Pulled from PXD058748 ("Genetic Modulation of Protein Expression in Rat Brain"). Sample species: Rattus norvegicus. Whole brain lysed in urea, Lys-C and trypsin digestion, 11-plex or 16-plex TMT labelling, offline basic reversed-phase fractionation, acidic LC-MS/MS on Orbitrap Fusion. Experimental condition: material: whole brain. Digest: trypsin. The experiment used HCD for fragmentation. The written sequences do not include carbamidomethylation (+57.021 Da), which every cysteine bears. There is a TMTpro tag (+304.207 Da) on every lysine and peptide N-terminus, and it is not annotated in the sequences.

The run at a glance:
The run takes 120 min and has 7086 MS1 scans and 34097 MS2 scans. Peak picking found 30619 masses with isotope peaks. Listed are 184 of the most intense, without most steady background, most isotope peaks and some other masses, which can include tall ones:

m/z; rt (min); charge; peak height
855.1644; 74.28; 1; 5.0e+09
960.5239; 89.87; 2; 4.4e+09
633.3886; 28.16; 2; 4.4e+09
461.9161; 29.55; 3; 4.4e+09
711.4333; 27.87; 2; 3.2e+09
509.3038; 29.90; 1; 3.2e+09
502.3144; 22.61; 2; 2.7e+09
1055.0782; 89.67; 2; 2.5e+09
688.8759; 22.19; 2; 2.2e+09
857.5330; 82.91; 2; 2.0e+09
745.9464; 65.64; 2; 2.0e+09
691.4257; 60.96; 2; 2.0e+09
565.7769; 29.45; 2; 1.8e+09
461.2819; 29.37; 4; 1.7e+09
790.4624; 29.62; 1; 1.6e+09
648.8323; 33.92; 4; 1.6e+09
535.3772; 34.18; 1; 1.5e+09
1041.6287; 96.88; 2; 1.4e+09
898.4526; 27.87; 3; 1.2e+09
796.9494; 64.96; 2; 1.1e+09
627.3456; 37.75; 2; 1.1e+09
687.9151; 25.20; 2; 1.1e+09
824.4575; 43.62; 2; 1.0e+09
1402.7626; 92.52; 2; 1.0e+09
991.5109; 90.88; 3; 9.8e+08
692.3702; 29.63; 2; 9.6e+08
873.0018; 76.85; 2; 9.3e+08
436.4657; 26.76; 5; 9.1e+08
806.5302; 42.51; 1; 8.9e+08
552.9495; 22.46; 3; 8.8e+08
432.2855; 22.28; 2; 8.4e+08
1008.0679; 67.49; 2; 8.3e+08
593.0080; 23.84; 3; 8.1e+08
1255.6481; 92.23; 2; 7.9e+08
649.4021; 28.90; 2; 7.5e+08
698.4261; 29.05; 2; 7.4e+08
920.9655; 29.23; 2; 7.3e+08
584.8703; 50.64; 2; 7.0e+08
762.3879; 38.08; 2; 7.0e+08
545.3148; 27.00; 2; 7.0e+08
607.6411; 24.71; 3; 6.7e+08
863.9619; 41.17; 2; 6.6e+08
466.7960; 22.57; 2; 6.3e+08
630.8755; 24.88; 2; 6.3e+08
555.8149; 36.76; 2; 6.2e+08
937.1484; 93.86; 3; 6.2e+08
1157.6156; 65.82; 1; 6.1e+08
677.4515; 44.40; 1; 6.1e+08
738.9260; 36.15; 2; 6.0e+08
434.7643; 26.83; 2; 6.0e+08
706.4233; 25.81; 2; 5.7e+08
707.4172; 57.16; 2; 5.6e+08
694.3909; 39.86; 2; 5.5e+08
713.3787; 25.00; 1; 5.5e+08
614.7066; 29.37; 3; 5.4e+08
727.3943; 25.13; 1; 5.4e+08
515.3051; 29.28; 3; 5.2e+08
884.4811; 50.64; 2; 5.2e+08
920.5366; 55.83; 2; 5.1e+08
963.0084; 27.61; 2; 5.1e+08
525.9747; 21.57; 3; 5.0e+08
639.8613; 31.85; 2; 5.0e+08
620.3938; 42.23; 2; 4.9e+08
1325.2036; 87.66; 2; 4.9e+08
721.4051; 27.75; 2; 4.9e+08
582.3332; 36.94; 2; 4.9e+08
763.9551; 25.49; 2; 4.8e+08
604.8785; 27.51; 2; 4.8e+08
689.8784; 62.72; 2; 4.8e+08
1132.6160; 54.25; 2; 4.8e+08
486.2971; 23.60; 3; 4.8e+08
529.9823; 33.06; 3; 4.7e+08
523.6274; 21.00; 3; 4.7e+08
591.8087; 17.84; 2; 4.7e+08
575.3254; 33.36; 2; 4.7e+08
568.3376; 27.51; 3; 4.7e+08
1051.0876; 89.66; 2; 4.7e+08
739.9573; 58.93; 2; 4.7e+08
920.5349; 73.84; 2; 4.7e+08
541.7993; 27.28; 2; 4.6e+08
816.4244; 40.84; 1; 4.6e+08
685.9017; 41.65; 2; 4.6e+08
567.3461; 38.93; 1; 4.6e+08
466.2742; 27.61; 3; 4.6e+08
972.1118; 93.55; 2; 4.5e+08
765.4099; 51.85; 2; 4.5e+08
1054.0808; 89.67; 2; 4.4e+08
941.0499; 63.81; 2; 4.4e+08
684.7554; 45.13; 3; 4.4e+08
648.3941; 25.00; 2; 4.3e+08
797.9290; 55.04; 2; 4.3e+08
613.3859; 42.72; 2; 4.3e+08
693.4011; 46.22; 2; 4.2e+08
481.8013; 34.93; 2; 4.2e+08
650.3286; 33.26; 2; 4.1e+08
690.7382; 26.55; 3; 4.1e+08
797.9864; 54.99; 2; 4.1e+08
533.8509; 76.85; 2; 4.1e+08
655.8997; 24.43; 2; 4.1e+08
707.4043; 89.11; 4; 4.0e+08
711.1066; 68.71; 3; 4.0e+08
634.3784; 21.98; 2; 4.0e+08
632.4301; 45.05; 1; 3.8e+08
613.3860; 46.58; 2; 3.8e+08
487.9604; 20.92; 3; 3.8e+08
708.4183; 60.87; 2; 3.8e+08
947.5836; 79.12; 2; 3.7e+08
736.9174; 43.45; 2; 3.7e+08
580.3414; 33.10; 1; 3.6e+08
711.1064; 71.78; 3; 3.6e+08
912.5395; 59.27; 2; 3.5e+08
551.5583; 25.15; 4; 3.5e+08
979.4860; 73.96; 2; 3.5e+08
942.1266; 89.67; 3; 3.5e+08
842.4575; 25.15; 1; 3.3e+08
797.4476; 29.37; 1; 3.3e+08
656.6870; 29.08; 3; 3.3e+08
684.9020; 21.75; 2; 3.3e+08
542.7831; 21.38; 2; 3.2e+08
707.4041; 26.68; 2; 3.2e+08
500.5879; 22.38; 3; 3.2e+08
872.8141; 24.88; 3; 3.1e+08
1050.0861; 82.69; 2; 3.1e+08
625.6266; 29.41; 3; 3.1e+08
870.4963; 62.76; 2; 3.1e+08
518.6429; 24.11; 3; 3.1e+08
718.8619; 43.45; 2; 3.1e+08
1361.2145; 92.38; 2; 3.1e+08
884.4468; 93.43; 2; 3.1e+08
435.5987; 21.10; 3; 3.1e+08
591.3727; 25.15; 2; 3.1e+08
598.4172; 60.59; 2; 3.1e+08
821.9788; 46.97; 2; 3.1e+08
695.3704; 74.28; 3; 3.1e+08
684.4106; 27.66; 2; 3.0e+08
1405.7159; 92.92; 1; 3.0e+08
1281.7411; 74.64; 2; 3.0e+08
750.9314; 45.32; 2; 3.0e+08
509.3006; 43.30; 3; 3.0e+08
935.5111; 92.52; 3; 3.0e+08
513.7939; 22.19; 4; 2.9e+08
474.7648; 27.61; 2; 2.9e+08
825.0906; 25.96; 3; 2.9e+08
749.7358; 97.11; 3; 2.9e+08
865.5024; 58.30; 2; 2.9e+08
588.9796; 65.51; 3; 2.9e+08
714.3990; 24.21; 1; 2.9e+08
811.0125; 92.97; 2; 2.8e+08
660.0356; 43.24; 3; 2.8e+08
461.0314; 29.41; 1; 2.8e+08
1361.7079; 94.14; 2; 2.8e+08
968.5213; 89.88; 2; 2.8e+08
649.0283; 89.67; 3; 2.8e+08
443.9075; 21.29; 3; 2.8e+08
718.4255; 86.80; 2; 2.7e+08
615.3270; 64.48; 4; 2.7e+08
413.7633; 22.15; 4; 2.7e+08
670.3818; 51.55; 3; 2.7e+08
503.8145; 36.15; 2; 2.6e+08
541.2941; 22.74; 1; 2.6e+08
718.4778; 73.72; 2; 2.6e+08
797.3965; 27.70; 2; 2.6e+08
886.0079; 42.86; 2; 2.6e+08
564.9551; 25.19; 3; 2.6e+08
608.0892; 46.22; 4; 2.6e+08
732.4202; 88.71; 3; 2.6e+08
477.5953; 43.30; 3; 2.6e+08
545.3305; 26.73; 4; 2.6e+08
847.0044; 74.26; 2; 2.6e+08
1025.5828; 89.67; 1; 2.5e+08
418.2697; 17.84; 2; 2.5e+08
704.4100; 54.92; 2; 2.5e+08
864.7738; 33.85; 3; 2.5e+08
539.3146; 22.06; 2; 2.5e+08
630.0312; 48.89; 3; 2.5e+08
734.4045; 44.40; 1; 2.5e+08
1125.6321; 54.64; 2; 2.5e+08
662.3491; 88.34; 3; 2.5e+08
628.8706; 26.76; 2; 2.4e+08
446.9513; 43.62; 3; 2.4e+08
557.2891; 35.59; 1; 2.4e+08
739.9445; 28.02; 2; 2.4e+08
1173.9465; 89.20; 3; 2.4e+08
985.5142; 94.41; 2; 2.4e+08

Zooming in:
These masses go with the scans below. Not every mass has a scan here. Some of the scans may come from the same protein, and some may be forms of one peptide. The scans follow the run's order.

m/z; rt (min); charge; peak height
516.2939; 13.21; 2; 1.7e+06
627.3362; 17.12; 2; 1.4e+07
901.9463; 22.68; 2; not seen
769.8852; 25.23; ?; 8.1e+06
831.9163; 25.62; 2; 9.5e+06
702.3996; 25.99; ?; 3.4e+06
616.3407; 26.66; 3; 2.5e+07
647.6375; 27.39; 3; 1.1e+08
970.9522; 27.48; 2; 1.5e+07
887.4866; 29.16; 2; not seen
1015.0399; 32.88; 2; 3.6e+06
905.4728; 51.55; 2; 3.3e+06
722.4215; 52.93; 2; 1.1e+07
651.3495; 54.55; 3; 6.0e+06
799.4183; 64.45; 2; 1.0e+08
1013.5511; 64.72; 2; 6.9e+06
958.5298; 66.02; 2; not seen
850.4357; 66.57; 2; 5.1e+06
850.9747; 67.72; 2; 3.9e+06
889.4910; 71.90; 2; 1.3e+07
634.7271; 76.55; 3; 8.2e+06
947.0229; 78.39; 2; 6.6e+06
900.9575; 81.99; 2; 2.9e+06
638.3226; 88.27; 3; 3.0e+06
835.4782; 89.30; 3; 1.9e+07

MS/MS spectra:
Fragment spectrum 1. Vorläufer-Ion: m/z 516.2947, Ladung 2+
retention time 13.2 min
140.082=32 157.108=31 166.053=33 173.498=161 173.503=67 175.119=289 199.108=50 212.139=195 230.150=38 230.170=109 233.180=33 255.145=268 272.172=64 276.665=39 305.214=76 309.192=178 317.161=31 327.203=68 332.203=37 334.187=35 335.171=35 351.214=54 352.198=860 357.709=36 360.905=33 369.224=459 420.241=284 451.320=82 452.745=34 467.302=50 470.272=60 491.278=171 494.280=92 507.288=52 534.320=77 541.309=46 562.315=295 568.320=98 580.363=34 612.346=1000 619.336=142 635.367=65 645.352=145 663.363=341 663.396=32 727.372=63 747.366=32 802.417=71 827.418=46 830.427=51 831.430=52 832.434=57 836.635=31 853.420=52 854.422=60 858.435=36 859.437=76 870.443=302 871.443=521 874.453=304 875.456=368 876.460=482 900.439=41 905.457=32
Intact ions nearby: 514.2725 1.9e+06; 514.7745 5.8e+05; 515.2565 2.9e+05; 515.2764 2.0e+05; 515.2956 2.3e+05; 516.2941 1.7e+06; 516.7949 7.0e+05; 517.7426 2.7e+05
Top hit: DAATPPR, very high, 99%
Source protein: ubiquitinyl hydrolase 1 (Usp35, F1M8S4)
Explained peaks:
157.108,y1-H2O
175.119,y1
199.108,int(TP)
255.145,y2-NH3
272.172,y2
305.214,intact tag
351.214,y3-H2O
352.198,y3-NH3
369.224,y3
420.241,b1
470.272,y4
491.278,b2
507.288,precursor-H2O++
534.320,a3
541.309,y5
562.315,b3
612.346,y6
635.367,a4
645.352,b4-H2O
663.363,b4

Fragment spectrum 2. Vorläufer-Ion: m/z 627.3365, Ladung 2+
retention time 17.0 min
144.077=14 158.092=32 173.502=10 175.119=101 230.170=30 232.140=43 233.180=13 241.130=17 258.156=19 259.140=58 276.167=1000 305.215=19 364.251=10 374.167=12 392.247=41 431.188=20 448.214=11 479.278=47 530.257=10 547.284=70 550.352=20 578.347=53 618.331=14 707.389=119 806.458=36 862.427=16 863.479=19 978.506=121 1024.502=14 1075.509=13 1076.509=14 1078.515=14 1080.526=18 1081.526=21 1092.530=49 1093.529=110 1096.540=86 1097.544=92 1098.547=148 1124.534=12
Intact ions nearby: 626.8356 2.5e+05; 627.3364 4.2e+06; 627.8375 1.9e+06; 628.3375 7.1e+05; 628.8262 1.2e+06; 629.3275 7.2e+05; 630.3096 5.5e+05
Top hit: SSVEVGDTR, very high, 99%
Source protein: Gamma-aminobutyric acid receptor subunit gamma-2 (Gabrg2, P18508)
Explained peaks:
158.092,y1-NH3
175.119,y1
258.156,y2-H2O
259.140,y2-NH3
276.167,y2
305.215,intact tag
364.251,a1
374.167,y3-NH3
392.247,b1
431.188,y4-NH3
448.214,y4
479.278,b2
530.257,y5-NH3
547.284,y5
550.352,a3
578.347,b3
618.331,precursor-H2O++
707.389,b4
806.458,b5
862.427,y8
863.479,b6
978.506,b7

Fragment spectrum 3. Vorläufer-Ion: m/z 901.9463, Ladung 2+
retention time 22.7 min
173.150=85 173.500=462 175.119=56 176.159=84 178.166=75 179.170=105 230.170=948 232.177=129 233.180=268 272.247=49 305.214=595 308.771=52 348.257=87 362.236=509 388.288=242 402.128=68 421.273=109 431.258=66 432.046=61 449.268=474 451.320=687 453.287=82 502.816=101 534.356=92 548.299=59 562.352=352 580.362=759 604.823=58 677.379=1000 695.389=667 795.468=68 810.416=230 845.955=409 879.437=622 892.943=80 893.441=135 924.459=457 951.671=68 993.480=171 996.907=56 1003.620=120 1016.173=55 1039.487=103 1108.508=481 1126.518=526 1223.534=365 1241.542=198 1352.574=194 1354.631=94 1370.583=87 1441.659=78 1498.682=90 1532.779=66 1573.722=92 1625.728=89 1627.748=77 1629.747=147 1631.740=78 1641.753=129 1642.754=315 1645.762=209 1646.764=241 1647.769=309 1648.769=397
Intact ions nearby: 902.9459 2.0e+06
Top hit: GSLDSDNDDEK, very high, 99%
Source protein: Isoform 3 of Electrogenic sodium bicarbonate cotransporter 1 (Slc4a4, Q9JI66-3) (or a close relative)
Explained peaks:
305.214,intact tag
362.236,b1
421.273,a2
431.258,b2-H2O
449.268,b2
451.320,y1
534.356,a3
562.352,b3
580.362,y2
677.379,b4
695.389,y3
810.416,y4
879.437,b6
892.943,precursor-H2O++
893.441,precursor-NH3++
924.459,y5
993.480,b7
1039.487,y6
1108.508,b8
1126.518,y7
1223.534,b9
1241.542,y8
1352.574,b10
1354.631,y9
1441.659,y10

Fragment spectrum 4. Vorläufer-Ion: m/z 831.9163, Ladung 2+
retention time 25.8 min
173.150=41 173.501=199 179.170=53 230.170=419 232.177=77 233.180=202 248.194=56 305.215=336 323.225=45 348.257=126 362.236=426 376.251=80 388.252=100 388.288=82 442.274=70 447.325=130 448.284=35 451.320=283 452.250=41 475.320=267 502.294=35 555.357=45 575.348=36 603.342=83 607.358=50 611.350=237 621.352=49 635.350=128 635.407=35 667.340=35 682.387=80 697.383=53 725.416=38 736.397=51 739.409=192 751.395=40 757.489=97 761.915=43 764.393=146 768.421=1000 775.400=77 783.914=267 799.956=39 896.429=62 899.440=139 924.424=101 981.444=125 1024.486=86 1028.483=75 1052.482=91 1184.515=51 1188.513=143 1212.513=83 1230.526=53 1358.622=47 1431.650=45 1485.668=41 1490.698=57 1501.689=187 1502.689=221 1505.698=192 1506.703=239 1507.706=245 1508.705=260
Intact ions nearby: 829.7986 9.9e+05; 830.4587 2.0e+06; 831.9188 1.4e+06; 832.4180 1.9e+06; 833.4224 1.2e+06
Top hit: GICECGACK, very high, 99%
Source protein: Integrin beta (Itgb1, A0ABK0LKB1)
Explained peaks:
305.215,intact tag
362.236,b1
447.325,a2
451.320,y1
475.320,b2
607.358,a3
611.350,y2
635.350,b3
682.387,y3
736.397,a4
739.409,y4
764.393,b4
896.429,a5
899.440,y5
924.424,b5
981.444,b6
1024.486,a7
1028.483,y6
1052.482,b7
1184.515,a8
1188.513,y7
1212.513,b8

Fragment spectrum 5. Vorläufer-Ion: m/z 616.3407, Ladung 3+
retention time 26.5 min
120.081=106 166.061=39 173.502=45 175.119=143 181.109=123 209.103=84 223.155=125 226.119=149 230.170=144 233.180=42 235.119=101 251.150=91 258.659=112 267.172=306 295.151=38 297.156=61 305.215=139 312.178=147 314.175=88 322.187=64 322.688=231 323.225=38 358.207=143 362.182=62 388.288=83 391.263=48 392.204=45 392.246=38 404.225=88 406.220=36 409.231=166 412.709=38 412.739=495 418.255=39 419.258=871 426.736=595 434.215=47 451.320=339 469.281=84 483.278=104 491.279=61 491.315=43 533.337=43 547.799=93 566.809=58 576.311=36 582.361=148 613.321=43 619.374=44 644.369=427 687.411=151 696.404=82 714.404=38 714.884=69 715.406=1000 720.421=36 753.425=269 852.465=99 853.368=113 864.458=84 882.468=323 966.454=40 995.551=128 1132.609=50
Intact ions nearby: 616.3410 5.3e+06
Top hit: NPQAHIEGNMK, very high, 99%
Source protein: GDP-mannose 4,6 dehydratase (Gmds, F7FFK9)
Explained peaks:
181.109,int(AH-CO)
209.103,int(AH)
223.155,int(HI-CO)
226.119,int(PQ)
251.150,int(HI)
297.156,int(PQA)
305.215,intact tag
322.187,int(AHI)
391.263,a1
419.258,b1
426.736,b5++
434.215,int(PQAH)
451.320,y1
483.278,b6++
547.799,b7++
566.809,y7++
576.311,b8++
582.361,y2
644.369,b3
687.411,a4
696.404,y3
714.884,y10++
715.406,b4
753.425,y4
852.465,b5
864.458,y5-H2O
882.468,y5
995.551,y6
1132.609,y7

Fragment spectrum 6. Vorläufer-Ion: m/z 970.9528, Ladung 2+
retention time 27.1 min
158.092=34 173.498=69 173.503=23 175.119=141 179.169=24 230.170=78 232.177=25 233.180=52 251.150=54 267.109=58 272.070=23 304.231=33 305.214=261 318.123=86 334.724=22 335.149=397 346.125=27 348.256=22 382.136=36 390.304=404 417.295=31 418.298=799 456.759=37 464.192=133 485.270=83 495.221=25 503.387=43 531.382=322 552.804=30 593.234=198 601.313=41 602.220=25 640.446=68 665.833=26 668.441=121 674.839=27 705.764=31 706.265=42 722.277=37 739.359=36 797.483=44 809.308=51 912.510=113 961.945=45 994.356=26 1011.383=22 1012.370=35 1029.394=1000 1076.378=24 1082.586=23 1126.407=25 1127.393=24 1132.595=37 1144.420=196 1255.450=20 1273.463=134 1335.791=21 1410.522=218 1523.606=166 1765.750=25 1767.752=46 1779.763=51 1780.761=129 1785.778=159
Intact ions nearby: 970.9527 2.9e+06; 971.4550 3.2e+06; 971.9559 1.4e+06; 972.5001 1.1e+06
Top hit: IIHEDGYSEEECR, very high, 99%
Source protein: Guanine nucleotide-binding protein G(i) subunit alpha-2 (Gnai2, P04897)
Explained peaks:
158.092,y1-NH3
175.119,y1
251.150,int(IH)
267.109,int(HE)
305.214,intact tag
318.123,y2-NH3
335.149,y2
346.125,int(SEE)
382.136,int(HED)
390.304,a1
418.298,b1
464.192,y3
485.270,b6++
495.221,int(IHED)
503.387,a2
531.382,b2
593.234,y4
601.313,b8-H2O++
640.446,a3
665.833,b9-H2O++
668.441,b3
674.839,b9++
705.764,y11++
706.265,y11++ 13C
722.277,y5
739.359,b10++
797.483,b4
809.308,y6
912.510,b5
961.945,precursor-H2O++
1011.383,y8-H2O
1012.370,y8-NH3
1029.394,y8
1126.407,y9-H2O
1127.393,y9-NH3
1132.595,b7
1144.420,y9
1255.450,y10-H2O
1273.463,y10
1410.522,y11
1523.606,y12

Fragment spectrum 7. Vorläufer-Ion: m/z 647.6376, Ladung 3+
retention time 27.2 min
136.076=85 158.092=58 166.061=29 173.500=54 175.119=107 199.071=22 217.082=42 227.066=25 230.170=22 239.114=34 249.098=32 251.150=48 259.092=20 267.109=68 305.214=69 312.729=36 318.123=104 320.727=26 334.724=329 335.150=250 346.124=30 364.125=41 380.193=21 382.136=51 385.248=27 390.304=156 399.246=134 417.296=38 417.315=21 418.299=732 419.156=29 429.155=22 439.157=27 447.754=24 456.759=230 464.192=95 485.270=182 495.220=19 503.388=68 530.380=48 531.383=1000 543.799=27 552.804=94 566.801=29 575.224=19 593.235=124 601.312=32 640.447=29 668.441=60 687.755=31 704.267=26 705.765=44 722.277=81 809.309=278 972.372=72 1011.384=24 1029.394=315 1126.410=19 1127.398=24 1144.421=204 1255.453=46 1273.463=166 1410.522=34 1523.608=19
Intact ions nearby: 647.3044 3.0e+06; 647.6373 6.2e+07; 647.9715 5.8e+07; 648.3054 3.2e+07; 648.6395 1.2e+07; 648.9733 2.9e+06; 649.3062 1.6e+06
The same neutral mass as scan 6, at another charge and at about the same time. Recurring here: scan 6's y5, y6, y8, y9, y10, y11, y11++ and y12.
Top hit: IIHEDGYSEEECR, very high, 99%
Source protein: Guanine nucleotide-binding protein G(i) subunit alpha-2 (Gnai2, P04897)
Explained peaks:
136.076,immonium Y
158.092,y1-NH3
175.119,y1
199.071,int(SE-H2O)
217.082,int(SE)
239.114,int(HE-CO)
249.098,int(HE-H2O)
251.150,int(IH)
259.092,int(EE)
267.109,int(HE)
305.214,intact tag
318.123,y2-NH3
334.724,b3++
335.150,y2
346.124,int(SEE)
364.125,int(HED-H2O)
380.193,int(IHE)
382.136,int(HED)
390.304,a1
399.246,b4++
418.299,b1
439.157,int(HEDG)
447.754,b5-H2O++
456.759,b5++
464.192,y3
485.270,b6++
495.220,int(IHED)
503.388,a2
531.383,b2
566.801,b7++
575.224,y4-H2O
593.235,y4
601.312,b8-H2O++
640.447,a3
668.441,b3
704.267,y5-H2O
705.765,y11++
722.277,y5
809.309,y6
972.372,y7
1011.384,y8-H2O
1029.394,y8
1126.410,y9-H2O
1127.398,y9-NH3
1144.421,y9
1255.453,y10-H2O
1273.463,y10
1410.522,y11
1523.608,y12

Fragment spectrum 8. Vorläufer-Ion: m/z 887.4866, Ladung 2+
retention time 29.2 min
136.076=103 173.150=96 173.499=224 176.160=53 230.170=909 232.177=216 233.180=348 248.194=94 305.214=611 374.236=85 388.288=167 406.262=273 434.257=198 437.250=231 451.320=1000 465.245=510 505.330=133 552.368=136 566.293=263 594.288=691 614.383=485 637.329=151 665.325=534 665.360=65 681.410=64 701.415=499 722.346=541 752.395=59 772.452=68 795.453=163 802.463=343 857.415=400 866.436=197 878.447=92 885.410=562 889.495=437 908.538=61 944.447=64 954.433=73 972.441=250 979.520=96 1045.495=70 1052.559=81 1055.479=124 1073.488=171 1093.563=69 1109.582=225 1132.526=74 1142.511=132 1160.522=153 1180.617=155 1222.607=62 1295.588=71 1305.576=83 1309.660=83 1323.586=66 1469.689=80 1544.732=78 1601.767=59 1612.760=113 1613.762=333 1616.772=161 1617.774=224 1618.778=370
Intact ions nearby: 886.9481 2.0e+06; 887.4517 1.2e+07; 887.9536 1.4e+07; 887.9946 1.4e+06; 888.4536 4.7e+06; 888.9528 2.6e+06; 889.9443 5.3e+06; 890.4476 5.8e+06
Top hit: TVCSNINETK, very high, 99%
Source protein: Phosphatidylinositol 3,4,5-trisphosphate-dependent Rac exchanger 1 protein (Prex1, A0A8I6GLR6)
Explained peaks:
305.214,intact tag
406.262,b1
451.320,y1
505.330,b2
552.368,y2
665.360,b3
681.410,y3
752.395,b4
795.453,y4
866.436,b5
908.538,y5
979.520,b6
1093.563,b7
1222.607,b8

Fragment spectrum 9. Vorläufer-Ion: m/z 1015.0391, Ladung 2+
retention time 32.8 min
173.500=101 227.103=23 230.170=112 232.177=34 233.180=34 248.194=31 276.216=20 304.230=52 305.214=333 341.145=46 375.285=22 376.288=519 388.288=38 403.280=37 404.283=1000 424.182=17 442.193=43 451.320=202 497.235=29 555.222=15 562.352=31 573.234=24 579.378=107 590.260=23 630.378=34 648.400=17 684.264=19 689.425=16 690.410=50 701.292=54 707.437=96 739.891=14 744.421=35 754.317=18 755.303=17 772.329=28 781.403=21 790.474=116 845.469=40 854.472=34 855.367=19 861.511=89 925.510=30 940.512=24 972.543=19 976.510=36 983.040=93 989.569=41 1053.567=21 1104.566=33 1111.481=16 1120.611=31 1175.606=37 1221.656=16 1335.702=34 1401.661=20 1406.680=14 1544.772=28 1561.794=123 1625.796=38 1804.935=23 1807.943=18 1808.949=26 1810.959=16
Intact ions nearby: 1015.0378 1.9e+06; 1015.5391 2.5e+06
Top hit: VPENTMQAM(+15.99)QQK, very high, 99%
Source protein: Alpha-actinin-1 (Actn1, Q9Z1P2)
Explained peaks:
227.103,int(PE)
305.214,intact tag
341.145,int(PEN)
376.288,a1
404.283,b1
442.193,int(PENT)
451.320,y1
562.352,y2-NH3
573.234,int(PENTM)
579.378,y2
630.378,b3
689.425,y3-H2O
690.410,y3-NH3
701.292,int(PENTMQ)
707.437,y3
744.421,b4
790.474,y4-CH4SO
845.469,b5
854.472,y4
861.511,y5-CH4SO
925.510,y5
976.510,b6
983.040,precursor-CH4SO++
989.569,y6-CH4SO
1053.567,y6
1104.566,b7
1120.611,y7-CH4SO
1175.606,b8
1221.656,y8-CH4SO
1335.702,y9-CH4SO
1561.794,y11-CH4SO
1625.796,y11

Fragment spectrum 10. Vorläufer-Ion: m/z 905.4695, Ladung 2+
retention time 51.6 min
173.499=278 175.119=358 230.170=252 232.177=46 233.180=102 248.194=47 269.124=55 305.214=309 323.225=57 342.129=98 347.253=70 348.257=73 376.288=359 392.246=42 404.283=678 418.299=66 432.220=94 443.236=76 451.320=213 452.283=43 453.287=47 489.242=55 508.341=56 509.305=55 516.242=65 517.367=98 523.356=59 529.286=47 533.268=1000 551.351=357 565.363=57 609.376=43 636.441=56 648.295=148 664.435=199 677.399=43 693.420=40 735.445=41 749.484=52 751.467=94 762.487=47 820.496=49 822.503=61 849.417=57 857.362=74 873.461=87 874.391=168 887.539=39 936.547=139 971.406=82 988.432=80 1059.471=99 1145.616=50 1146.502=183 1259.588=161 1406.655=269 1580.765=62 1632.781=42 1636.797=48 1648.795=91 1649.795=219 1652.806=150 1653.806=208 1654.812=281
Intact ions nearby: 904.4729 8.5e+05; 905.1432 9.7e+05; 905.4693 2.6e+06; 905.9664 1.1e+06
Top hit: VFISANPEDTGAER, very high, 99%
Source protein: NACHT and WD repeat domain containing 2 (Nwd2, A0A0G2JZT1)
Explained peaks:
175.119,y1
305.214,intact tag
342.129,int(PED)
376.288,a1
404.283,b1
432.220,y4
516.242,y5-NH3
523.356,a2
533.268,y5
551.351,b2
636.441,a3
648.295,y6
664.435,b3
751.467,b4
822.503,b5
857.362,y8-NH3
874.391,y8
936.547,b6
971.406,y9-NH3
988.432,y9
1059.471,y10
1145.616,b8-NH3
1146.502,y11
1259.588,y12
1406.655,y13

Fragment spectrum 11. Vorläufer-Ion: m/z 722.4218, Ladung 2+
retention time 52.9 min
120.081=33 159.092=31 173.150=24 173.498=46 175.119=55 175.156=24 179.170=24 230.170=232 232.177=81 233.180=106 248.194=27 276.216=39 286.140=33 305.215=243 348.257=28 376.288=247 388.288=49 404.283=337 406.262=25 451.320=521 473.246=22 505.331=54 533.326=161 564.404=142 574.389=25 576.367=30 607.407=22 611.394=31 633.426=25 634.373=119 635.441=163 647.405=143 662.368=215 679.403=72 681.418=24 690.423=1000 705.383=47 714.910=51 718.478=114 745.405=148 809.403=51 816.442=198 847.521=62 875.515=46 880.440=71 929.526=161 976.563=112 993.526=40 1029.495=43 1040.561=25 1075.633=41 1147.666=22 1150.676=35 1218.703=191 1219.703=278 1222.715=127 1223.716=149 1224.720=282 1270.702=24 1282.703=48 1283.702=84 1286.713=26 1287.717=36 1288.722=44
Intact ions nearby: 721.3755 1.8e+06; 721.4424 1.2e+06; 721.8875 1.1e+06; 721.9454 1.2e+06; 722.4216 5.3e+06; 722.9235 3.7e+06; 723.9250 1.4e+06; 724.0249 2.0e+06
Top hit: VEEM(+15.99)AIK, high, 90%; else VEEM(+15.99)ALK, very low, 5%
Source protein: Neurofilament medium polypeptide (Nefm, P12839)
Explained peaks, assuming the first:
305.215,intact tag
376.288,a1
404.283,b1
451.320,y1
505.331,a2
533.326,b2
564.404,y2
634.373,a3
635.441,y3
662.368,b3
690.423,precursor-CH4SO++
718.478,y4-CH4SO
745.405,b4-CH4SO
809.403,b4
816.442,b5-CH4SO
847.521,y5-CH4SO
880.440,b5
929.526,b6-CH4SO
976.563,y6-CH4SO
993.526,b6
1040.561,y6

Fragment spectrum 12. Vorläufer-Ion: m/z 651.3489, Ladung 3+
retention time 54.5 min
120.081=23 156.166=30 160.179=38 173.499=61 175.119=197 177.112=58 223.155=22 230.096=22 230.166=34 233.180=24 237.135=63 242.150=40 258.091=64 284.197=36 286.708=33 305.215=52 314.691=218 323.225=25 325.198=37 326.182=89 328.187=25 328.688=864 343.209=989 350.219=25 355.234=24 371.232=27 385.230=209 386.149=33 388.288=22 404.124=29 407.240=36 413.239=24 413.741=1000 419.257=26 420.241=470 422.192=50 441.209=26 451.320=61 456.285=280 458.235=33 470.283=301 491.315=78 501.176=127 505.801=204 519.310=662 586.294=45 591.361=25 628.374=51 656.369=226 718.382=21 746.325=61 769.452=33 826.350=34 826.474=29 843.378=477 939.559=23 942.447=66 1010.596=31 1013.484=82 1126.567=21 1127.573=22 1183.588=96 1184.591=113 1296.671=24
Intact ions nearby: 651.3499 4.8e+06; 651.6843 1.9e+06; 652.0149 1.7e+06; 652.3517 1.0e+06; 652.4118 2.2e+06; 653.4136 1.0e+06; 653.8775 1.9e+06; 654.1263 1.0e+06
Top hit: DVHLGLAVPCQDPAR, very high, 99%
Source protein: UFM1-specific peptidase 1 (Ufsp1, A0ABK0LIC3)
Explained peaks:
175.119,y1
230.096,int(PC-CO)
237.135,int(VH)
242.150,int(GLA)
258.091,int(PC)
284.197,int(LGL)
305.215,intact tag
325.198,y3-H2O
326.182,y3-NH3
328.688,b3++
343.209,y3
350.219,int(VHL)
355.234,int(LGLA)
385.230,b4++
386.149,int(PCQ)
404.124,int(CQD)
407.240,int(VHLG)
413.741,b5++
420.241,b1
422.192,y7++
441.209,y4-NH3
458.235,y4
470.283,b6++
491.315,a2
501.176,int(PCQD)
505.801,b7++
519.310,b2
586.294,y5
628.374,a3
656.369,b3
746.325,y6
769.452,b4
826.350,y7-NH3
826.474,b5
843.378,y7
939.559,b6
942.447,y8
1010.596,b7
1013.484,y9
1126.567,y10
1127.573,y10 13C
1183.588,y11
1184.591,y11 13C
1296.671,y12

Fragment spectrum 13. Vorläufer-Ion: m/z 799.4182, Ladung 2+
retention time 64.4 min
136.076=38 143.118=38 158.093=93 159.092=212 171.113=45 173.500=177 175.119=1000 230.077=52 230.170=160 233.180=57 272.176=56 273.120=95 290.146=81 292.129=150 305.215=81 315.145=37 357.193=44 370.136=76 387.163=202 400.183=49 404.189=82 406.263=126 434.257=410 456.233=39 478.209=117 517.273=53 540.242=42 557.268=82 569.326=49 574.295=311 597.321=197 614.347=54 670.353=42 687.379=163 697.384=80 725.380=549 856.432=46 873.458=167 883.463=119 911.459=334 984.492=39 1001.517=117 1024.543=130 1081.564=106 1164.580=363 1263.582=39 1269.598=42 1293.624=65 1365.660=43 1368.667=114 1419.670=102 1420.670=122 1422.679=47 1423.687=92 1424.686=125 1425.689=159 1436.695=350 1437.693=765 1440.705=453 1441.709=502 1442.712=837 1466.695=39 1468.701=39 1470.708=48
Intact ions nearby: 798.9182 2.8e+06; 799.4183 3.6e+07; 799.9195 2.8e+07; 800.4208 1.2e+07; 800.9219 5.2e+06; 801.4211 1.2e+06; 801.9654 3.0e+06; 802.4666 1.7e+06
Top hit: EYQWIGLNDR, very high, 99%
Source protein: Brevican core protein (Bcan, P55068)
Explained peaks:
136.076,immonium Y
143.118,int(IG-CO)
158.093,y1-NH3
159.092,immonium W
171.113,int(IG)
175.119,y1
230.077,int(ND)
273.120,y2-NH3
290.146,y2
292.129,int(YQ)
305.215,intact tag
315.145,int(QW)
357.193,int(WIG)
387.163,y3-NH3
400.183,int(GLND)
404.189,y3
406.263,a1
434.257,b1
478.209,int(YQW)
517.273,y4
557.268,y5-NH3
569.326,a2
574.295,y5
597.321,b2
670.353,y6-NH3
687.379,y6
697.384,a3
725.380,b3
856.432,y7-NH3
873.458,y7
883.463,a4
911.459,b4
984.492,y8-NH3
1001.517,y8
1024.543,b5
1081.564,b6
1164.580,y9

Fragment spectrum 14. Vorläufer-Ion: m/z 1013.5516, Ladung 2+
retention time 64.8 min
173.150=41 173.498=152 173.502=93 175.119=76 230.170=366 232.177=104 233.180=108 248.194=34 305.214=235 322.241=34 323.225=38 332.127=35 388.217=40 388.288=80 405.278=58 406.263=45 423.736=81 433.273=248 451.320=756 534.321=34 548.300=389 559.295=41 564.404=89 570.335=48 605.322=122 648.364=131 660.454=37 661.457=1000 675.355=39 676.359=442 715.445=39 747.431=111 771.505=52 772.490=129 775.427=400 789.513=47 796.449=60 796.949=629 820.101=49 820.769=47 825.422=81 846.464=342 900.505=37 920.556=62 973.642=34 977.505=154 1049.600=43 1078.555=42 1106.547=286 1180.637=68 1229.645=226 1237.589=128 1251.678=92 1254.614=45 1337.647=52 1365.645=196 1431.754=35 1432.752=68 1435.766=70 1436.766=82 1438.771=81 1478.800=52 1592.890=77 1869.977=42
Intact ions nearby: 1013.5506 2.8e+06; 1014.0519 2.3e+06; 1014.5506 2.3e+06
Top hit: QDGAVAMEMQPLK, very high, 99%
Source protein: Plasma membrane calcium-transporting ATPase 3 (Atp2b3, Q64568)
Explained peaks:
305.214,intact tag
332.127,int(AME)
405.278,a1
433.273,b1
451.320,y1
548.300,b2
564.404,y2
605.322,b3
648.364,a4
661.457,y3
676.359,b4
747.431,a5
771.505,y4-H2O
772.490,y4-NH3
775.427,b5
789.513,y4
846.464,b6
920.556,y5
977.505,b7
1049.600,y6
1078.555,a8
1106.547,b8
1180.637,y7
1237.589,b9
1251.678,y8
1337.647,a10
1365.645,b10
1478.800,y11

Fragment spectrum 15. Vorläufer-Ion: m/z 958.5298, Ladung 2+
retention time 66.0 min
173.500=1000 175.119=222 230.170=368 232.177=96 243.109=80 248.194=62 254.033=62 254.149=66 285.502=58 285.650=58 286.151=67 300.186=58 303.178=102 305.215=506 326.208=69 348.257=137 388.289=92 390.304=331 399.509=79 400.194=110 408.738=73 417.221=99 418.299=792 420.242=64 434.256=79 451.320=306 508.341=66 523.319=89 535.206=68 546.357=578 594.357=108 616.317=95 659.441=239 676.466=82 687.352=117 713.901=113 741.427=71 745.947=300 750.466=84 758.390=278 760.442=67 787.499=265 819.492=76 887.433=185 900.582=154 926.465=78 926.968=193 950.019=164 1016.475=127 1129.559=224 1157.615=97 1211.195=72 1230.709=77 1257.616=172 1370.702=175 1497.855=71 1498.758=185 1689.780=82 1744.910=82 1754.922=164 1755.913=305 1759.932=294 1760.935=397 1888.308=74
Top hit: LQLQLEEAAAQNQR, very high, 99%
Source protein: RUN domain-containing protein 3A (Rundc3a, A6HJI8)
Explained peaks:
175.119,y1
243.109,int(QN)
286.151,y2-NH3
303.178,y2
305.215,intact tag
390.304,a1
400.194,y3-NH3
417.221,y3
418.299,b1
546.357,b2
616.317,y5
659.441,b3
687.352,y6
758.390,y7
787.499,b4
887.433,y8
900.582,b5
950.019,precursor-NH3++
1016.475,y9
1129.559,y10
1257.616,y11
1370.702,y12
1498.758,y13

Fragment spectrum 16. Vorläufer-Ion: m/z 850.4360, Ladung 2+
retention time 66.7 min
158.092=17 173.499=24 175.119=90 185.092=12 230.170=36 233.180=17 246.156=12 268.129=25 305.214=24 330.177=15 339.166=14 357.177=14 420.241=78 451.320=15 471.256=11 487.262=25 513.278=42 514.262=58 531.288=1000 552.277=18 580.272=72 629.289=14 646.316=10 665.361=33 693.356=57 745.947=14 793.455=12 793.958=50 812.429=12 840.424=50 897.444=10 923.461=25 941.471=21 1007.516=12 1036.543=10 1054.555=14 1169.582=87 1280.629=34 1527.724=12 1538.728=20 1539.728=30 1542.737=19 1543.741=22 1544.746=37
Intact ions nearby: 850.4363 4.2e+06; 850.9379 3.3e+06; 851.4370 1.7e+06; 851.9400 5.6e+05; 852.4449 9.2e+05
Top hit: DCIFTIDPSTAR, very high, 99%
Source protein: DIS3-like exonuclease 2 (Dis3l2, A0A0G2K6W6)
Explained peaks:
158.092,y1-NH3
175.119,y1
185.092,int(PS)
246.156,y2
305.214,intact tag
330.177,y3-NH3
357.177,int(PSTA)
420.241,b1
513.278,y5-H2O
514.262,y5-NH3
531.288,y5
552.277,a2
580.272,b2
629.289,y6-NH3
646.316,y6
665.361,a3
693.356,b3
812.429,a4
840.424,b4
923.461,b5-H2O
941.471,b5
1007.516,y9
1036.543,b6-H2O
1054.555,b6
1169.582,b7
1280.629,y11

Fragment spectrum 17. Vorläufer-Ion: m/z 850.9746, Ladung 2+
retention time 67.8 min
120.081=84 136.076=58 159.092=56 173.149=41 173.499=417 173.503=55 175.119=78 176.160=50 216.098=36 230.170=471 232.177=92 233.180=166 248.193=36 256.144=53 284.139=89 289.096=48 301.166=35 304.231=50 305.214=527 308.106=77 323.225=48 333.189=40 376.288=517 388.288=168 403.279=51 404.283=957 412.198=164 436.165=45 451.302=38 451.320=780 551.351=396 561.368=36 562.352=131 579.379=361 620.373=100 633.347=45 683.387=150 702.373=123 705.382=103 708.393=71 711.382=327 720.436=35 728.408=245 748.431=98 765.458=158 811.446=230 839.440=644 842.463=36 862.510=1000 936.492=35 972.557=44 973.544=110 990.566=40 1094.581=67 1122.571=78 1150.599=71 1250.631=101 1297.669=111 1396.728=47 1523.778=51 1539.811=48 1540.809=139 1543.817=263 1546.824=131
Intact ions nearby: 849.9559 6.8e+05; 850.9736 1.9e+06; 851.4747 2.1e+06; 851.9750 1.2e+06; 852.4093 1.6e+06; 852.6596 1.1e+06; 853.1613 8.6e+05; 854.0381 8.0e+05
Top hit: VFCQPWQK, very high, 99%
Source protein: Complement factor I (Cfi, Q9WUW3)
Explained peaks:
120.081,immonium F
159.092,immonium W
256.144,int(PW-CO)
284.139,int(PW)
289.096,int(CQ)
305.214,intact tag
308.106,int(FC)
376.288,a1
404.283,b1
412.198,int(QPW)
436.165,int(FCQ)
451.320,y1
551.351,b2
561.368,y2-H2O
562.352,y2-NH3
579.379,y2
683.387,a3
711.382,b3
748.431,y3-NH3
765.458,y3
811.446,a4
839.440,b4
842.463,precursor-NH3++
862.510,y4
936.492,b5
973.544,y5-NH3
990.566,y5
1094.581,a6
1122.571,b6
1150.599,y6
1250.631,b7
1297.669,y7

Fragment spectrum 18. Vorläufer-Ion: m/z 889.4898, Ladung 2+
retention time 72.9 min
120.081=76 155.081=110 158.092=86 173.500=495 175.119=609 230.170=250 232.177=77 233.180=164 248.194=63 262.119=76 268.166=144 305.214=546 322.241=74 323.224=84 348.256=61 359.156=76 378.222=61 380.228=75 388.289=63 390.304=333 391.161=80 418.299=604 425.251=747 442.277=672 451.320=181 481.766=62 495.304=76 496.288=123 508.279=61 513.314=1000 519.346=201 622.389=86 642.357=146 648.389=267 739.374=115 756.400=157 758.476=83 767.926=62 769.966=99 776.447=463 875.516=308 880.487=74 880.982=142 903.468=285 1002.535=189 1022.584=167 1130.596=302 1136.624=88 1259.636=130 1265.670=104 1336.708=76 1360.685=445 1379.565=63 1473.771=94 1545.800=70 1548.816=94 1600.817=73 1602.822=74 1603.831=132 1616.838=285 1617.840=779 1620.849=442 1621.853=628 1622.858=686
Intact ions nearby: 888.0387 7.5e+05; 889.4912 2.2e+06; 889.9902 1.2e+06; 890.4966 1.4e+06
Top hit: LTEQVFNEAPGIR, very high, 99%
Source protein: Alanine aminotransferase 1 (Gpt, P25409)
Explained peaks:
120.081,immonium F
155.081,int(PG)
158.092,y1-NH3
175.119,y1
262.119,int(FN)
268.166,int(PGI)
305.214,intact tag
359.156,int(TEQ)
390.304,a1
391.161,int(FNE)
418.299,b1
425.251,y4-NH3
442.277,y4
496.288,y5-NH3
513.314,y5
519.346,b2
642.357,y6
648.389,b3
739.374,y7-NH3
756.400,y7
776.447,b4
875.516,b5
880.487,precursor-H2O++
880.982,precursor-NH3++
903.468,y8
1002.535,y9
1022.584,b6
1130.596,y10
1136.624,b7
1259.636,y11
1265.670,b8
1336.708,b9
1360.685,y12

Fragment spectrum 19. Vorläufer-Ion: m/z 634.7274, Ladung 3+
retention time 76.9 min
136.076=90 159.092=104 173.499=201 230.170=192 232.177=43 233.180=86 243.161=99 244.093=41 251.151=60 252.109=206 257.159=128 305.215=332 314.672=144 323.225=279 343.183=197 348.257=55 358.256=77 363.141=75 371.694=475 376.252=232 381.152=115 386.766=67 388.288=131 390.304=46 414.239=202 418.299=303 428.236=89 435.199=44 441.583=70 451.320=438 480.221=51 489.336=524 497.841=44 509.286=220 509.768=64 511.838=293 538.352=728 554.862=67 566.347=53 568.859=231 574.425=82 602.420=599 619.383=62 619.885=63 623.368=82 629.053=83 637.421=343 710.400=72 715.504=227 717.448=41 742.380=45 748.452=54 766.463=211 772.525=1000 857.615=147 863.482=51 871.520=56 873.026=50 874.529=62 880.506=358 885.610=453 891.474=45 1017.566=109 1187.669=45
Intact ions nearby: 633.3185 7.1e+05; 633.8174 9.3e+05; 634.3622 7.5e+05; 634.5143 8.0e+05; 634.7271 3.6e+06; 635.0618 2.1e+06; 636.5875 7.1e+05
Top hit: LAILGIHNEVSK, very high, 99%
Source protein: Alpha-actinin-1 (Actn1, Q9Z1P2)
Explained peaks:
244.093,int(NE)
251.151,int(IH)
252.109,int(HN)
305.215,intact tag
363.141,int(HNE-H2O)
381.152,int(HNE)
390.304,a1
418.299,b1
451.320,y1
480.221,int(HNEV)
489.336,b2
509.286,y6++
511.838,b7++
538.352,y2
568.859,b8++
574.425,a3
602.420,b3
629.053,precursor-NH3+++
637.421,y3
715.504,b4
748.452,y4-H2O
766.463,y4
772.525,b5
857.615,a6
863.482,y5-NH3
880.506,y5
885.610,b6
1017.566,y6
1187.669,y8

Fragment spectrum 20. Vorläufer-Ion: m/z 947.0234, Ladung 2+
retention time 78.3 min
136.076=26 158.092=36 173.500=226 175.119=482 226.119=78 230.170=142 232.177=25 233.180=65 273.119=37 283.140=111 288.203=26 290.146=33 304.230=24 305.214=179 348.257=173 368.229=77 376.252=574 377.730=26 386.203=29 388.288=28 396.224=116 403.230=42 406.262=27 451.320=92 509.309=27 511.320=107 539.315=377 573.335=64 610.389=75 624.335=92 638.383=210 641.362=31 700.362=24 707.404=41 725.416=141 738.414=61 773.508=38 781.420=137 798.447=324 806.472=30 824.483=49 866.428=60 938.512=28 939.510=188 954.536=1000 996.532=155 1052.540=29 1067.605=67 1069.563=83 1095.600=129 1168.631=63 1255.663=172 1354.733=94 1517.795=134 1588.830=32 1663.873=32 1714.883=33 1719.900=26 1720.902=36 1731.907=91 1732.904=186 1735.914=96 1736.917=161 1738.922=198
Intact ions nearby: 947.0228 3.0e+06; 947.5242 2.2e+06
Top hit: AYVSVDGVPQGILDR, very high, 99%
Source protein: Beta-galactosidase (Glb1, A6I3N5)
Explained peaks:
136.076,immonium Y
158.092,y1-NH3
175.119,y1
226.119,int(PQ)
273.119,y2-NH3
283.140,int(PQG)
290.146,y2
305.214,intact tag
348.257,a1
376.252,b1
386.203,y3-NH3
396.224,int(PQGI)
403.230,y3
509.309,int(PQGIL)
511.320,a2
539.315,b2
573.335,y5
610.389,a3
624.335,int(PQGILD)
638.383,b3
707.404,b4-H2O
725.416,b4
781.420,y7-NH3
798.447,y7
806.472,b5-H2O
824.483,b5
938.512,precursor-NH3++
939.510,b6
954.536,y9
996.532,b7
1052.540,y10-NH3
1067.605,a8
1069.563,y10
1095.600,b8
1168.631,y11
1255.663,y12
1354.733,y13
1517.795,y14

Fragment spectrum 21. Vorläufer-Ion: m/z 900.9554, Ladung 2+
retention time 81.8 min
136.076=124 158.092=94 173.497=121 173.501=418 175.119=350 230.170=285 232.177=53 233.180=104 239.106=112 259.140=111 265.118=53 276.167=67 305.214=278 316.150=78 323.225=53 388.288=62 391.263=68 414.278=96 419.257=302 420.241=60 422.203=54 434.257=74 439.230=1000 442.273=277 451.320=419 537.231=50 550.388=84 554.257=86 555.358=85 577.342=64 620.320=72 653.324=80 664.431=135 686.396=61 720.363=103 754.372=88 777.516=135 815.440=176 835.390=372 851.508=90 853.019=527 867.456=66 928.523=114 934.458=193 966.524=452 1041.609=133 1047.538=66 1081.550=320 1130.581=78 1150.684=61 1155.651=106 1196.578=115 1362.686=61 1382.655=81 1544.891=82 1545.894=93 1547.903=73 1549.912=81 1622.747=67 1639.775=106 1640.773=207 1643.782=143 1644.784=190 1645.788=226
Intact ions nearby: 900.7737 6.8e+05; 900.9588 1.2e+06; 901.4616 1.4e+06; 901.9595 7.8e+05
Top hit: NWDDVLTVDYTR, very high, 99%
Source protein: Protein flightless-1 homolog (Flii, Q5RKI5)
Explained peaks:
136.076,immonium Y
158.092,y1-NH3
175.119,y1
259.140,y2-NH3
265.118,int(YT)
276.167,y2
305.214,intact tag
316.150,int(TVD)
391.263,a1
419.257,b1
422.203,y3-NH3
439.230,y3
537.231,y4-NH3
554.257,y4
577.342,a2
653.324,y5
720.363,b3
754.372,y6
835.390,b4
867.456,y7
934.458,b5
966.524,y8
1047.538,b6
1081.550,y9
1130.581,b7-H2O
1196.578,y10
1362.686,b9
1382.655,y11

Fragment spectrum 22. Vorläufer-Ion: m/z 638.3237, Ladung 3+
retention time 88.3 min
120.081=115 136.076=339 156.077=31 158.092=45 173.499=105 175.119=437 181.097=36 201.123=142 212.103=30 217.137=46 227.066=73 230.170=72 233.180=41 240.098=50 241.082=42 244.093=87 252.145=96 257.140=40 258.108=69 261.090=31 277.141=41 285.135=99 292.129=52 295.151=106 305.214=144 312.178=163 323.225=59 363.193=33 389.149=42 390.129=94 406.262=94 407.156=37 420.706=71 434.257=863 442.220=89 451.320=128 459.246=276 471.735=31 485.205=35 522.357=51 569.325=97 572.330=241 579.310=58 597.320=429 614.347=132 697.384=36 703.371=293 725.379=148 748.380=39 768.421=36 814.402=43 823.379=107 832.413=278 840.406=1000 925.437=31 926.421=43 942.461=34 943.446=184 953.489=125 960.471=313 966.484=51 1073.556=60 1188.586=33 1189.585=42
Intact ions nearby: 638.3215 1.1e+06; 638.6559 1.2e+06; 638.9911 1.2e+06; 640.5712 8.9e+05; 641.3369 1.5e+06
Top hit: EYQDIQEMIFHR, very high, 99%
Source protein: Amine oxidase [copper-containing] 3 (Aoc3, O08590)
Explained peaks:
120.081,immonium F
136.076,immonium Y
158.092,y1-NH3
175.119,y1
240.098,int(QE-H2O)
244.093,int(QD)
257.140,int(FH-CO)
258.108,int(QE)
261.090,int(EM)
285.135,int(FH)
292.129,int(YQ)
295.151,y2-NH3
305.214,intact tag
312.178,y2
389.149,int(QEM)
406.262,a1
407.156,int(YQD)
434.257,b1
442.220,y3-NH3
459.246,y3
471.735,y7-H2O++
569.325,a2
572.330,y4
579.310,b2-H2O
597.320,b2
697.384,a3
703.371,y5
725.379,b3
814.402,y6-H2O
823.379,b4-NH3
832.413,y6
840.406,b4
942.461,y7-H2O
943.446,y7-NH3
953.489,b5
960.471,y7
1073.556,y8
1188.586,y9
1189.585,y9 13C

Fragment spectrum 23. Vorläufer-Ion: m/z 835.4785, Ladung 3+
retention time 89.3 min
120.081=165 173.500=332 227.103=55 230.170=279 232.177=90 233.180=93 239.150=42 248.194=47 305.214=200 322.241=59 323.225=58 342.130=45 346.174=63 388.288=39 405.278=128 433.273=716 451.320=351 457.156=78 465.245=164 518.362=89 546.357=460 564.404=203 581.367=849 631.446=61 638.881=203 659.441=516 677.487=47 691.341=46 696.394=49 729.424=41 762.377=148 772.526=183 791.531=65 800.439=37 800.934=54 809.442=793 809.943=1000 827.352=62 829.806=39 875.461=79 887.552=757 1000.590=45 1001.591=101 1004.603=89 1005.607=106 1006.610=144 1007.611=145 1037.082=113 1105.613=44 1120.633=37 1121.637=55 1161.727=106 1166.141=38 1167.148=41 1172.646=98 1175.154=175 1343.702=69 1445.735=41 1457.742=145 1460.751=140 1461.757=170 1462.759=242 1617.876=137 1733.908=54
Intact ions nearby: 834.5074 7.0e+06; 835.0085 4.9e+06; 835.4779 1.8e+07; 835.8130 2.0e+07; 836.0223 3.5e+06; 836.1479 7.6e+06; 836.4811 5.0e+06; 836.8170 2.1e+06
Top hit: QLLIDPEDDVRDNILK, very high, 99%
Source protein: Cadherin-2 (Cdh2, Q9Z1Y3)
Explained peaks:
227.103,int(PE)
305.214,intact tag
342.130,int(DPE)
405.278,a1
433.273,b1
451.320,y1
457.156,int(DPED)
518.362,a2
546.357,b2
564.404,y2
581.367,y7++
631.446,a3
638.881,y8++
659.441,b3
677.487,y3
696.394,y9++
772.526,b4
791.531,y4
800.439,y11-H2O++
800.934,y11-NH3++
809.442,y11++
809.943,y11++ 13C
829.806,precursor-NH3+++
887.552,b5
1161.727,y7
1343.702,b9
1617.876,y11

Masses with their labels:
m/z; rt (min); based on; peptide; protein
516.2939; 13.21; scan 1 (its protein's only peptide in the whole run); DAATPPR; Usp35 (rests on one peptide)
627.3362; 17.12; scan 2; SSVEVGDTR; Gabrg2
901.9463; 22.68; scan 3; GSLDSDNDDEK; Slc4a4 (or a close relative)
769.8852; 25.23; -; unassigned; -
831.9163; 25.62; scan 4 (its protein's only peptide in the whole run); GICECGACK; Itgb1 (rests on one peptide)
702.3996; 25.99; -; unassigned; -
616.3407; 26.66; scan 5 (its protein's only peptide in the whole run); NPQAHIEGNMK; Gmds (rests on one peptide)
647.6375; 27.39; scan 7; IIHEDGYSEEECR; Gnai2
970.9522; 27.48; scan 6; IIHEDGYSEEECR; Gnai2
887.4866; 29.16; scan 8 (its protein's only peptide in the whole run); TVCSNINETK; Prex1 (rests on one peptide)
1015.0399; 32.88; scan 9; VPENTMQAM(+15.99)QQK; Actn1
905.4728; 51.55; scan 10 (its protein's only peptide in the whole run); VFISANPEDTGAER; Nwd2 (rests on one peptide)
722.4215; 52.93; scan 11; VEEM(+15.99)AIK; Nefm
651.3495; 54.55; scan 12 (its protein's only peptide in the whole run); DVHLGLAVPCQDPAR; Ufsp1 (rests on one peptide)
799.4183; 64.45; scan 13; EYQWIGLNDR; Bcan
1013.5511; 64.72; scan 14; QDGAVAMEMQPLK; Atp2b3
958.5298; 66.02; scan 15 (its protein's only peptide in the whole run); LQLQLEEAAAQNQR; Rundc3a (rests on one peptide)
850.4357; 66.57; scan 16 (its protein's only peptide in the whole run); DCIFTIDPSTAR; Dis3l2 (rests on one peptide)
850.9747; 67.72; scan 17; VFCQPWQK; Cfi
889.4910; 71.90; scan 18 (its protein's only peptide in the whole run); LTEQVFNEAPGIR; Gpt (rests on one peptide)
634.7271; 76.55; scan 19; LAILGIHNEVSK; Actn1
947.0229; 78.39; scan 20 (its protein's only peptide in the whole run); AYVSVDGVPQGILDR; Glb1 (rests on one peptide)
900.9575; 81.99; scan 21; NWDDVLTVDYTR; Flii
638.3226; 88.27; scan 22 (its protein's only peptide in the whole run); EYQDIQEMIFHR; Aoc3 (rests on one peptide)
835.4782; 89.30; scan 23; QLLIDPEDDVRDNILK; Cdh2

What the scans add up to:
- Scans 9 and 19: 2 peptides of Alpha-actinin-1 (Actn1, Q9Z1P2). These scans cover residues 301-312 and 566-577 of its 892 residues.